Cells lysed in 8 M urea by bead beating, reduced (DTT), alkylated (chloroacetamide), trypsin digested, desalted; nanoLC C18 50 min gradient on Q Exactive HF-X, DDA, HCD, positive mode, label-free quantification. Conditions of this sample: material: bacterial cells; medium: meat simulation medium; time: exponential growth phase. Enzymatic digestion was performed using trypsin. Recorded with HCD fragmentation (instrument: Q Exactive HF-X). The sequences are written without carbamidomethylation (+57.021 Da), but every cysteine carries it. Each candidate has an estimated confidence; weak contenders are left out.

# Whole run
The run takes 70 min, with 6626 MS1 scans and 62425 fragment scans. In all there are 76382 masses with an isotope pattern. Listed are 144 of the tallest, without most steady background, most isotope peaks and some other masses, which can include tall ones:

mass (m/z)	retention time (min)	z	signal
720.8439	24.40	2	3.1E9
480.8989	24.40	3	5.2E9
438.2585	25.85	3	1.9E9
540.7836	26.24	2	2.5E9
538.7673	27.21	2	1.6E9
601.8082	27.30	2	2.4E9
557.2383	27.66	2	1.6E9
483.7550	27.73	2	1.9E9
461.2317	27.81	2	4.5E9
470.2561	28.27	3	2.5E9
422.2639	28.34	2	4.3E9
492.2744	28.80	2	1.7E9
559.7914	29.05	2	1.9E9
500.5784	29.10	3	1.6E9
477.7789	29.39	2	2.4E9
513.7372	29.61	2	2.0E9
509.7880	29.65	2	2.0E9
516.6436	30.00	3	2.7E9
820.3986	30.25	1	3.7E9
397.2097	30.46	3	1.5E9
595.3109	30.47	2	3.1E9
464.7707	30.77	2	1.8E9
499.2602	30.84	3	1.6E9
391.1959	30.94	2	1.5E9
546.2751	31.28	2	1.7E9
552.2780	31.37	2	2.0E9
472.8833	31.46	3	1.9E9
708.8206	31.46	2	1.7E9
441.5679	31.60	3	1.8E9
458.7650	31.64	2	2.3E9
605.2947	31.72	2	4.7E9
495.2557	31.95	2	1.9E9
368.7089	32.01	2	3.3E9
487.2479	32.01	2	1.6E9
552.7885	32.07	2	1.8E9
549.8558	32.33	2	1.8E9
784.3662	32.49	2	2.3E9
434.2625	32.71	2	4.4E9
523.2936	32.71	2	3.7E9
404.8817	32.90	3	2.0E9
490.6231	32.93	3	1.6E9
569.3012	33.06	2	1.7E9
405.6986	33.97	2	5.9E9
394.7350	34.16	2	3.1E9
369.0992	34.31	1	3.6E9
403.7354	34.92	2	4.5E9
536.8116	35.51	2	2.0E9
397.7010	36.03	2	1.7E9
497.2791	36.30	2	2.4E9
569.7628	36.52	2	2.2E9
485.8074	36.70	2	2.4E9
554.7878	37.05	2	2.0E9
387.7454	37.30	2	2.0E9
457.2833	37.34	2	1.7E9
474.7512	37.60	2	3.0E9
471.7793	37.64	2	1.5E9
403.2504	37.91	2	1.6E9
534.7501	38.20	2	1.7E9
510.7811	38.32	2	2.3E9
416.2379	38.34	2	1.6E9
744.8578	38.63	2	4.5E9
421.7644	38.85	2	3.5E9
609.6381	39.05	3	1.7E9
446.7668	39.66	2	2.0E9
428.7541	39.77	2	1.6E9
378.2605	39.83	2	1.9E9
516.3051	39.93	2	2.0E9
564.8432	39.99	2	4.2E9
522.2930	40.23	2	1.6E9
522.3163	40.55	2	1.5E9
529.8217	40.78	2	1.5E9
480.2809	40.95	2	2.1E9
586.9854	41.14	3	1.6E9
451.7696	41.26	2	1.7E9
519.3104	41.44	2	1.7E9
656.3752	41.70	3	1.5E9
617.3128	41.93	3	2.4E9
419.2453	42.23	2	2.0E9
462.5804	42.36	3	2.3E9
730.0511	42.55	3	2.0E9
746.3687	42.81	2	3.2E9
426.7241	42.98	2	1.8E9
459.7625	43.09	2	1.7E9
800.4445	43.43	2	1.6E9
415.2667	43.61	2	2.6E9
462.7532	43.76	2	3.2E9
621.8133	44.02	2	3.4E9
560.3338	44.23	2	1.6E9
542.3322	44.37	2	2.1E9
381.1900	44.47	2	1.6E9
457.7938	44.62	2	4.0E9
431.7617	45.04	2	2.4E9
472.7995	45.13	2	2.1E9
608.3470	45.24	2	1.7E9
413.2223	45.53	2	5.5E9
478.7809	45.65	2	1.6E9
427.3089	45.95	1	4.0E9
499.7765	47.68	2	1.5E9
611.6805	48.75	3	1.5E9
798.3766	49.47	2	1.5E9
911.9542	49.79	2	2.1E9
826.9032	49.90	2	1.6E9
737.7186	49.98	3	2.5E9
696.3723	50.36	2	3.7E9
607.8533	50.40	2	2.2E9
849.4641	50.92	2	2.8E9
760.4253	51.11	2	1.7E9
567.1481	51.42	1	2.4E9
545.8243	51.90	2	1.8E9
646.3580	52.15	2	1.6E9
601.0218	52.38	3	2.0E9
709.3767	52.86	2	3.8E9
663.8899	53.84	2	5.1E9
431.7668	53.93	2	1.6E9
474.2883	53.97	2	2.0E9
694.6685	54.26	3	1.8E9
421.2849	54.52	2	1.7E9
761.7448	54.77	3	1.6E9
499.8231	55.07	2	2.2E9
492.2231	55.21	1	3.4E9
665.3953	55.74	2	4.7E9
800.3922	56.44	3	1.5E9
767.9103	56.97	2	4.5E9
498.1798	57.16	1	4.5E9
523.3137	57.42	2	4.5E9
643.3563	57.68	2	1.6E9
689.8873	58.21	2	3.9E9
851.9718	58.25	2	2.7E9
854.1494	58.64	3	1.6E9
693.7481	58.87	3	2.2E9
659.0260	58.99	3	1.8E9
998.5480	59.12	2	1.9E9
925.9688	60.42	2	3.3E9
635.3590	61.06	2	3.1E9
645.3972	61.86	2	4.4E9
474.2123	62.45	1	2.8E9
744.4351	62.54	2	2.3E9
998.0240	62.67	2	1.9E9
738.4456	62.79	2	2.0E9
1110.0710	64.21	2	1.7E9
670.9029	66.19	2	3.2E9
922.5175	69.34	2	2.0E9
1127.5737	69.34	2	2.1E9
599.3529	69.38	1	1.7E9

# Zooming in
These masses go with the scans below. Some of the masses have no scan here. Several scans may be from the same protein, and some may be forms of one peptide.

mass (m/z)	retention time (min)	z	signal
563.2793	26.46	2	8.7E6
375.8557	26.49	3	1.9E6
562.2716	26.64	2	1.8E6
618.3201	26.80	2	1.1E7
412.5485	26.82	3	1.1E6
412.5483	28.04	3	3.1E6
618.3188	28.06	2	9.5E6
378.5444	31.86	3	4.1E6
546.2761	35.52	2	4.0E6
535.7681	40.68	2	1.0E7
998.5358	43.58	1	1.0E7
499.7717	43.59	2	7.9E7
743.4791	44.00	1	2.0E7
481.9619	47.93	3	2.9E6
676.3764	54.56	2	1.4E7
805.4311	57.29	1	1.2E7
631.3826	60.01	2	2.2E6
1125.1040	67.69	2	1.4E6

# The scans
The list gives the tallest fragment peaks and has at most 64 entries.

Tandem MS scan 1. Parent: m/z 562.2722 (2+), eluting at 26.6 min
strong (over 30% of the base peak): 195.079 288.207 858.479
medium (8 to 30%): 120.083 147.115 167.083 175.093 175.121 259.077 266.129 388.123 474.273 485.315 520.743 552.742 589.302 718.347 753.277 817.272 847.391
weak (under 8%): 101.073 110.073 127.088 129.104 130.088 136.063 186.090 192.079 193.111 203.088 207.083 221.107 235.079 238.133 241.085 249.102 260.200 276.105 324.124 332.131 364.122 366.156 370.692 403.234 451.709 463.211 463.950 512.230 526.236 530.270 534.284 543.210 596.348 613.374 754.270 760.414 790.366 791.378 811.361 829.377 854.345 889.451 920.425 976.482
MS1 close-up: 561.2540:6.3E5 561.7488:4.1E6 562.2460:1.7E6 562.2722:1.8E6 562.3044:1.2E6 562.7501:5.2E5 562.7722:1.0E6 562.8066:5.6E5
Proposed sequence: M[Oxidation]SEM[Oxidation]QPQLK, 0.90
Identified fragments: [(147.115, "y(1)+"), (260.200, "y(2)+"), (485.315, "y(4)+"), (613.374, "y(5)+"), (760.414, "y(6)+"), (889.451, "y(7)+"), (976.482, "y(8)+"), (235.079, "b(2)+"), (364.122, "b(3)+"), (129.104, "y(1)-H2O+"), (130.088, "y(1)-NH3+"), (596.348, "y(5)-NH3+"), (207.083, "a(2)+"), (530.270, "precursor-CH4SO++"), (101.073, "imm(Q)")]
Another precursor seems to contribute: QM[Oxidation]EEDADIR [z=2] - y(1)+ 175.121, b(2)+ 276.105, y(2)+ 288.207, y(3)+ 403.234, y(4)+ 474.273, y(5)+ 589.302, y(6)+ 718.347, y(7)+ 847.391

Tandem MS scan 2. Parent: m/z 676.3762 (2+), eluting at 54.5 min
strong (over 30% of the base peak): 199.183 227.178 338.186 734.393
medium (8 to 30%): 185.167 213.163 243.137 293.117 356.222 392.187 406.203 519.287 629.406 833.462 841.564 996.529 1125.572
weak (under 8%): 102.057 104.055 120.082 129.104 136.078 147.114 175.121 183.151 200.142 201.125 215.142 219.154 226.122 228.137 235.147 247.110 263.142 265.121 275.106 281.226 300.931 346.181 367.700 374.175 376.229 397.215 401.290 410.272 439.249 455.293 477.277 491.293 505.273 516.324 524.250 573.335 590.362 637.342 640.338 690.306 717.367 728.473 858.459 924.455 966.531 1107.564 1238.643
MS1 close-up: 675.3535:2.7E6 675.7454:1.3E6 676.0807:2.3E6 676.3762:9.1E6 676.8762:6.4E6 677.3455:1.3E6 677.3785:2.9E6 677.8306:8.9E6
Proposed sequence: LLEYVPLADYR, 0.99
Identified fragments: [(175.121, "y(1)+"), (338.186, "y(2)+"), (524.250, "y(4)+"), (637.342, "y(5)+"), (734.393, "y(6)+"), (367.700, "y(6)++"), (833.462, "y(7)+"), (996.529, "y(8)+"), (1125.572, "y(9)+"), (227.178, "b(2)+"), (356.222, "b(3)+"), (519.287, "b(4)+"), (717.367, "y(6)-NH3+"), (1107.564, "y(9)-H2O+"), (199.183, "a(2)+"), (491.293, "a(4)+"), (215.142, "LE-CO internal"), (235.147, "YV-CO internal"), (243.137, "LE internal"), (263.142, "YV internal"), (265.121, "EY-CO internal"), (275.106, "EY-H2O internal"), (293.117, "EY internal"), (374.175, "EYV-H2O internal"), (392.187, "EYV internal"), (397.215, "PLAD internal"), (406.203, "LEY internal"), (505.273, "LEYV internal"), (102.057, "imm(E)"), (136.078, "imm(Y)")]

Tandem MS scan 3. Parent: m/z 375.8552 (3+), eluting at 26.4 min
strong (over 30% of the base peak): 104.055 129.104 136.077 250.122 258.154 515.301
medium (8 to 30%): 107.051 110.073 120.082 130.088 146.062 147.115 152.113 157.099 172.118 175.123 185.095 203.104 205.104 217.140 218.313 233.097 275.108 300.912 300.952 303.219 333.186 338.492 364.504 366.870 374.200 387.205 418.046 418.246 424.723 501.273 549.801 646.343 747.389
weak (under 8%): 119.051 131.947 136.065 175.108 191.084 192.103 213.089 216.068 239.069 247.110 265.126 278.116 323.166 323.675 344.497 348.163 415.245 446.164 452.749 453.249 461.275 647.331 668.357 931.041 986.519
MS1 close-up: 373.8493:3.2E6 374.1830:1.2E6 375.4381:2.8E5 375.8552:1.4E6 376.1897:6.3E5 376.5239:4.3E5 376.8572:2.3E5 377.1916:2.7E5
Proposed sequence: NYTTMPDRK, 0.99
Identified fragments: [(147.115, "y(1)+"), (303.219, "y(2)+"), (152.113, "y(2)++"), (418.246, "y(3)+"), (515.301, "y(4)+"), (258.154, "y(4)++"), (646.343, "y(5)+"), (323.675, "y(5)++"), (747.389, "y(6)+"), (374.200, "y(6)++"), (424.723, "y(7)++"), (278.116, "b(2)+"), (129.104, "y(1)-H2O+"), (130.088, "y(1)-NH3+"), (250.122, "a(2)+"), (175.108, "TT-CO internal"), (185.095, "PD-CO internal"), (203.104, "TT internal"), (205.104, "TM-CO internal"), (213.089, "PD internal"), (233.097, "TM internal"), (104.055, "imm(M)"), (136.077, "imm(Y)")]

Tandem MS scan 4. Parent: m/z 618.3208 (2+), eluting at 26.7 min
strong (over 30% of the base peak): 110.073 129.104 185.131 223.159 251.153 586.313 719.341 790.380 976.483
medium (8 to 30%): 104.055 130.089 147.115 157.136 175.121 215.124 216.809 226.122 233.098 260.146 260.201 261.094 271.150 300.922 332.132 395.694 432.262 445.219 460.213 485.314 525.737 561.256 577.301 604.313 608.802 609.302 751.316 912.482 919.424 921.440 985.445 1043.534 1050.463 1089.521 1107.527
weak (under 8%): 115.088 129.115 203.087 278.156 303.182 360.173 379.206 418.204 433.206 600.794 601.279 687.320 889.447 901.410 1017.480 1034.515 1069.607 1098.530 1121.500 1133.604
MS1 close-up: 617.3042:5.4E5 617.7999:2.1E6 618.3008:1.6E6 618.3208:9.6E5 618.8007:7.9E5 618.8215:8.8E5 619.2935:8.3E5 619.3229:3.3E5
Compared with scan 1, this peptide measures about 112.10 Da heavier. Shared peaks include scan 1's y(1)+, y(2)+, y(4)+, y(7)+ and y(8)+.
Proposed sequence: KMSEM[Oxidation]QPQLK, 0.99
Identified fragments: [(147.115, "y(1)+"), (260.201, "y(2)+"), (485.314, "y(4)+"), (889.447, "y(7)+"), (445.219, "y(7)++"), (976.483, "y(8)+"), (1107.527, "y(9)+"), (260.146, "b(2)+"), (751.316, "b(6)+"), (1089.521, "b(9)+"), (129.104, "y(1)-H2O+"), (130.089, "y(1)-NH3+"), (912.482, "y(8)-CH4SO+"), (1043.534, "y(9)-CH4SO+"), (687.320, "b(6)-CH4SO+"), (586.313, "precursor-CH4SO++"), (609.302, "precursor-H2O++"), (104.055, "imm(M)")]

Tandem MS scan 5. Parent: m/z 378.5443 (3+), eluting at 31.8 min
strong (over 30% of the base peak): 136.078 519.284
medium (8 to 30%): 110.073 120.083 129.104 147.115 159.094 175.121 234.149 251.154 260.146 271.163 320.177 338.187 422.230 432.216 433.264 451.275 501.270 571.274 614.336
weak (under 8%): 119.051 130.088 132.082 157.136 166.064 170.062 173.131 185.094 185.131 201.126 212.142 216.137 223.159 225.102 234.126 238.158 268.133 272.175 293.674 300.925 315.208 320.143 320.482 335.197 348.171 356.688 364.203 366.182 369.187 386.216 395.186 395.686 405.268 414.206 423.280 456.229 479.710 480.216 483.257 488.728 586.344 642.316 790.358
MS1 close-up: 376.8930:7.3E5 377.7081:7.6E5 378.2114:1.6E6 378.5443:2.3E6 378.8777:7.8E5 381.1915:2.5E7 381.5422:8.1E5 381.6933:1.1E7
Proposed sequence: LHSLYPSTSK via the M+1 peak, 0.99
Identified fragments: [(147.115, "y(1)+"), (234.149, "y(2)+"), (335.197, "y(3)+"), (422.230, "y(4)+"), (519.284, "y(5)+"), (260.146, "y(5)++"), (251.154, "b(2)+"), (338.187, "b(3)+"), (451.275, "b(4)+"), (614.336, "b(5)+"), (129.104, "y(1)-H2O+"), (130.088, "y(1)-NH3+"), (216.137, "y(2)-H2O+"), (501.270, "y(5)-H2O+"), (320.177, "b(3)-H2O+"), (433.264, "b(4)-H2O+"), (223.159, "a(2)+"), (423.280, "a(4)+"), (586.344, "a(5)+"), (173.131, "SL-CO internal"), (185.094, "PS internal"), (201.126, "SL internal"), (225.102, "HS internal"), (110.073, "imm(H)"), (136.078, "imm(Y)")]

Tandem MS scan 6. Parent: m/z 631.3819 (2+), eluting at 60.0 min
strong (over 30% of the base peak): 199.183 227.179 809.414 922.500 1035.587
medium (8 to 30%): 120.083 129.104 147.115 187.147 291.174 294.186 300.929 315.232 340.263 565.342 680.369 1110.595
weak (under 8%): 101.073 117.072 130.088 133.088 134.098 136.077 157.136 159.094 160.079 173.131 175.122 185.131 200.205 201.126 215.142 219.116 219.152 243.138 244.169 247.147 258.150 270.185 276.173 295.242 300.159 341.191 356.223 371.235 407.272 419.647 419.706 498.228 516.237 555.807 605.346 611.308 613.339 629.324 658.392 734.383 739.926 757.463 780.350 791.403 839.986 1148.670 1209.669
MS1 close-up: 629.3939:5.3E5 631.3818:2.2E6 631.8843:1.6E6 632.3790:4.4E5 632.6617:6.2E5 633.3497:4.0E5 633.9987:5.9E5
Proposed sequence: LLLLEDGTIFK, 0.99
Identified fragments: [(147.115, "y(1)+"), (294.186, "y(2)+"), (407.272, "y(3)+"), (565.342, "y(5)+"), (680.369, "y(6)+"), (809.414, "y(7)+"), (922.500, "y(8)+"), (1035.587, "y(9)+"), (1148.670, "y(10)+"), (227.179, "b(2)+"), (340.263, "b(3)+"), (129.104, "y(1)-H2O+"), (130.088, "y(1)-NH3+"), (276.173, "y(2)-H2O+"), (791.403, "y(7)-H2O+"), (199.183, "a(2)+"), (187.147, "TI-CO internal"), (215.142, "TI internal"), (243.138, "LE internal"), (356.223, "LLE internal"), (120.083, "imm(F)")]

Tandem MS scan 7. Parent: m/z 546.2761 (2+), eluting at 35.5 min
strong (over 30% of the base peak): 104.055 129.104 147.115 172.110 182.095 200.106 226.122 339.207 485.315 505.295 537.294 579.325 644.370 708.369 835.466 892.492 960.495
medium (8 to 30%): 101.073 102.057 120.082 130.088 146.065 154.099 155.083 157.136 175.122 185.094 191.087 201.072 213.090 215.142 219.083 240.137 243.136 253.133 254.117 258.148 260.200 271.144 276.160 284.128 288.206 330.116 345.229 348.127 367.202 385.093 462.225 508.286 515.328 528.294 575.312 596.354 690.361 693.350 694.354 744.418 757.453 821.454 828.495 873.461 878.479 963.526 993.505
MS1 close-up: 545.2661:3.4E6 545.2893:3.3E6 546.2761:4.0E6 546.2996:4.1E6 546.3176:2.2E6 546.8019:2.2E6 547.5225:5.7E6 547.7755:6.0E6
Relative to scan 1, the neutral mass is about 31.99 Da lighter. Recurring here: scan 1's y(1)+, y(2)+ and y(4)+.
Proposed sequence: MSEMQPQLK, 0.90
Identified fragments: [(147.115, "y(1)+"), (260.200, "y(2)+"), (485.315, "y(4)+"), (744.418, "y(6)+"), (873.461, "y(7)+"), (960.495, "y(8)+"), (219.083, "b(2)+"), (348.127, "b(3)+"), (129.104, "y(1)-H2O+"), (130.088, "y(1)-NH3+"), (596.354, "y(5)-NH3+"), (201.072, "b(2)-H2O+"), (330.116, "b(3)-H2O+"), (191.087, "a(2)+"), (339.207, "PQL internal"), (101.073, "imm(Q)"), (102.057, "imm(E)"), (104.055, "imm(M)")]
Another precursor seems to contribute: QAAIEATM[Oxidation]LK [z=2] - b(2)+ 200.106, b(3)+ 271.144, y(4)+ 508.286, y(5)+ 579.325, y(6)+ 708.369, y(7)+ 821.454, y(8)+ 892.492, y(9)+ 963.526

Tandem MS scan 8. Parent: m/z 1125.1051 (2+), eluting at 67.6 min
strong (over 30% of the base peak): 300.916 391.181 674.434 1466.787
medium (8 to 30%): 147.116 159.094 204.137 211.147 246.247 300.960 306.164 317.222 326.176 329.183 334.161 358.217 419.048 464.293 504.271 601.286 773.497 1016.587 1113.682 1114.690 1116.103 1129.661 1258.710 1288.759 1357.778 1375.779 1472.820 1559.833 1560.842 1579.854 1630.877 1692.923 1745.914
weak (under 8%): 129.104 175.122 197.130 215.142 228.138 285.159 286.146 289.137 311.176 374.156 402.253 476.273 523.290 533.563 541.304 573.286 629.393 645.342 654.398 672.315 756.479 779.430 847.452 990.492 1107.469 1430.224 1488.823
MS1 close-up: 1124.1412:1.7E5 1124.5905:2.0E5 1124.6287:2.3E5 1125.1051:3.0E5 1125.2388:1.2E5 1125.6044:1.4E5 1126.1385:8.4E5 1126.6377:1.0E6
Proposed sequence: WFGLNASDVEIENVPLFLGK via the M+1 peak, 0.99
Identified fragments: [(147.116, "y(1)+"), (204.137, "y(2)+"), (317.222, "y(3)+"), (464.293, "y(4)+"), (674.434, "y(6)+"), (773.497, "y(7)+"), (1016.587, "y(9)+"), (1129.661, "y(10)+"), (1258.710, "y(11)+"), (1357.778, "y(12)+"), (1472.820, "y(13)+"), (1559.833, "y(14)+"), (1630.877, "y(15)+"), (334.161, "b(2)+"), (391.181, "b(3)+"), (504.271, "b(4)+"), (990.492, "b(9)+"), (129.104, "y(1)-H2O+"), (756.479, "y(7)-NH3+"), (601.286, "b(5)-NH3+"), (672.315, "b(6)-NH3+"), (306.164, "a(2)+"), (476.273, "a(4)+"), (1116.103, "precursor-NH3++"), (197.130, "VP internal"), (211.147, "PL internal"), (228.138, "LN internal"), (285.159, "GLN internal"), (311.176, "NVP internal"), (358.217, "PLF internal"), (159.094, "imm(W)"), (1560.842, "y(14)+ 13C")]

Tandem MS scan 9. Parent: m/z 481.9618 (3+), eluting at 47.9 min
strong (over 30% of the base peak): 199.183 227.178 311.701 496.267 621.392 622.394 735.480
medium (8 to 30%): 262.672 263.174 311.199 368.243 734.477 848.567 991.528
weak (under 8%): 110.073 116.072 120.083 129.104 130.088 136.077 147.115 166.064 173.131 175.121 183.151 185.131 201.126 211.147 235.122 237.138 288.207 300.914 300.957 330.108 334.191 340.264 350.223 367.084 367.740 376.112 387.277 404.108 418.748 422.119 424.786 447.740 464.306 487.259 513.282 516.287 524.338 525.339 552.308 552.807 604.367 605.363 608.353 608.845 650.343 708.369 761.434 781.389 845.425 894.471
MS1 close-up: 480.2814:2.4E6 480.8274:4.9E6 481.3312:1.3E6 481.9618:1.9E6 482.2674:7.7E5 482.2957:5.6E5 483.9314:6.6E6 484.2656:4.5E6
Proposed sequence: IILLPLMHHQTK, 0.99
Identified fragments: [(147.115, "y(1)+"), (513.282, "y(4)+"), (650.343, "y(5)+"), (781.389, "y(6)+"), (894.471, "y(7)+"), (447.740, "y(7)++"), (991.528, "y(8)+"), (496.267, "y(8)++"), (552.807, "y(9)++"), (227.178, "b(2)+"), (340.264, "b(3)+"), (129.104, "y(1)-H2O+"), (130.088, "y(1)-NH3+"), (116.072, "y(2)-NH3++"), (487.259, "y(8)-H2O++"), (199.183, "a(2)+"), (110.073, "imm(H)")]

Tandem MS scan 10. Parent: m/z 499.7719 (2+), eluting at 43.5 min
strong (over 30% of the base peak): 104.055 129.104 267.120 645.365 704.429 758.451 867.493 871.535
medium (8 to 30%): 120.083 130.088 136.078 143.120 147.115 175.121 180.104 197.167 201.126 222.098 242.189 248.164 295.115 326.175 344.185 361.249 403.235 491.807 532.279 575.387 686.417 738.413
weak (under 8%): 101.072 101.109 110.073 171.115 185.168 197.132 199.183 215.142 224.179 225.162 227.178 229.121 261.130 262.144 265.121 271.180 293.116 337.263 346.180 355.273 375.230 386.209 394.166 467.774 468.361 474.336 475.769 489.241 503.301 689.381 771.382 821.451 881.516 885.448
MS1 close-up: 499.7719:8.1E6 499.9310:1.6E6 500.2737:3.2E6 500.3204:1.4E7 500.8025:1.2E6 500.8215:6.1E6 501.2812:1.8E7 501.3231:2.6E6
Proposed sequence: IM[Oxidation]YSILDK, 0.90
Identified fragments: [(147.115, "y(1)+"), (262.144, "y(2)+"), (375.230, "y(3)+"), (738.413, "y(6)+"), (885.448, "y(7)+"), (261.130, "b(2)+"), (129.104, "y(1)-H2O+"), (130.088, "y(1)-NH3+"), (821.451, "y(7)-CH4SO+"), (197.132, "b(2)-CH4SO+"), (467.774, "precursor-CH4SO++"), (101.109, "imm(K)"), (104.055, "imm(M)"), (136.078, "imm(Y)")]
Another precursor seems to contribute: KLLIEIDR [z=2] - y(1)+ 175.121, b(2)+ 242.189, b(3)+ 355.273, y(3)+ 403.235, b(4)+ 468.361, y(4)+ 532.279, y(5)+ 645.365, y(6)+ 758.451, y(7)+ 871.535

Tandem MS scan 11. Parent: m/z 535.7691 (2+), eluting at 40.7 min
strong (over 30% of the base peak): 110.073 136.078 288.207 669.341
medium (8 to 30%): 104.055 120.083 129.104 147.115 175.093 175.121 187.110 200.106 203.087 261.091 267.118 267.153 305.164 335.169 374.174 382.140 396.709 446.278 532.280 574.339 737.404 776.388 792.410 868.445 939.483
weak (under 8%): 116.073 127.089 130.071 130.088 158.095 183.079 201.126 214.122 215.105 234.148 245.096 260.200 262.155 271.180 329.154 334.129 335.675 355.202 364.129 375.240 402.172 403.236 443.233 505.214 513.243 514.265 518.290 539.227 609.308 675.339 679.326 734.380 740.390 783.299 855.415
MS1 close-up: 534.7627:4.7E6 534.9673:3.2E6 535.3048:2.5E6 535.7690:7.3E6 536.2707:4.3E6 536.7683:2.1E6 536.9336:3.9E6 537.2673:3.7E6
Proposed sequence: MAMYQAISR, 0.99
Identified fragments: [(175.121, "y(1)+"), (262.155, "y(2)+"), (375.240, "y(3)+"), (446.278, "y(4)+"), (574.339, "y(5)+"), (737.404, "y(6)+"), (868.445, "y(7)+"), (939.483, "y(8)+"), (203.087, "b(2)+"), (334.129, "b(3)+"), (158.095, "y(1)-NH3+"), (175.093, "a(2)+"), (104.055, "imm(M)"), (136.078, "imm(Y)")]

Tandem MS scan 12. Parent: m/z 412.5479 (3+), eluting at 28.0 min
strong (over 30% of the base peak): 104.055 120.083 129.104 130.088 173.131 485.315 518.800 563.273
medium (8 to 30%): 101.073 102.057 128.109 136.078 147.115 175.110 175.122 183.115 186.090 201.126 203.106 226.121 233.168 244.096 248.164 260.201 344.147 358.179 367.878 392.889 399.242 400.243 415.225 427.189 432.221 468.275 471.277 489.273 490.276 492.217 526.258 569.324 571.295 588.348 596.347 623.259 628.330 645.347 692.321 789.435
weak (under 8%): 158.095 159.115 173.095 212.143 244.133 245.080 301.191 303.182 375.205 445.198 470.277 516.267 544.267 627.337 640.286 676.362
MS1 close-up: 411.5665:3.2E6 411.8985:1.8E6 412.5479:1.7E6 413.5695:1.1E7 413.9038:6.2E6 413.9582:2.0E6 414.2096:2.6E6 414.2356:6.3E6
Same neutral mass as scan 4, at another charge. A modification may sit on another residue here, which would move the fragments between the two sites. The peaks in common include scan 4's y(1)+, y(2)+ and y(4)+.
Proposed sequence: KM[Oxidation]SEMQPQLK, 0.90; else KMSEM[Oxidation]QPQLK, 0.10
Identified fragments for the leading candidate: [(147.115, "y(1)+"), (260.201, "y(2)+"), (485.315, "y(4)+"), (492.217, "b(4)+"), (623.259, "b(5)+"), (129.104, "y(1)-H2O+"), (130.088, "y(1)-NH3+"), (596.347, "y(5)-NH3+"), (212.143, "b(2)-CH4SO+"), (101.073, "imm(Q)"), (102.057, "imm(E)"), (104.055, "imm(M)")]

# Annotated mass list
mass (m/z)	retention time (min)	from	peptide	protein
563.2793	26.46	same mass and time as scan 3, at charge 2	NYTTMPDRK	kup
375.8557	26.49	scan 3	NYTTMPDRK	kup
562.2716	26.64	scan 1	M[Oxidation]SEM[Oxidation]QPQLK	yidC
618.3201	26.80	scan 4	KMSEM[Oxidation]QPQLK	yidC
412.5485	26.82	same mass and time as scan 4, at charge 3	KMSEM[Oxidation]QPQLK	yidC
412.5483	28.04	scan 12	KM[Oxidation]SEMQPQLK (site uncertain)	yidC
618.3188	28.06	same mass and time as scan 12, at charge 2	KM[Oxidation]SEMQPQLK (site uncertain)	yidC
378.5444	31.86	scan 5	LHSLYPSTSK via the M+1 peak	kup
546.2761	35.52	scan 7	MSEMQPQLK	yidC
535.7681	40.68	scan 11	MAMYQAISR	yidC
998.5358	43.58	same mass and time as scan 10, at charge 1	IM[Oxidation]YSILDK	kup
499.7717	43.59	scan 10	IM[Oxidation]YSILDK	kup
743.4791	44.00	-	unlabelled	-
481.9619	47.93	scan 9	IILLPLMHHQTK	yidC
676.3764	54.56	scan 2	LLEYVPLADYR	kup
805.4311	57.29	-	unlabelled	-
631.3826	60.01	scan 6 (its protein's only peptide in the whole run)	LLLLEDGTIFK	carA (rests on one peptide)
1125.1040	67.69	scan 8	WFGLNASDVEIENVPLFLGK via the M+1 peak	kup

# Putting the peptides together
- Scans 1, 4, 7, 9, 11 and 12: 4 peptides of Membrane protein insertase YidC (yidC, A0AAW9JVY3). These scans cover residues 72-83, 87-96 and 143-151 of its 278 residues.
- Scans 2, 3, 5, 8 and 10: 5 peptides of Probable potassium transport system protein Kup (kup, A0AAW9JWQ3). These scans cover residues 339-348, 463-473, 508-515, 588-596 and 639-658 of its 669 residues.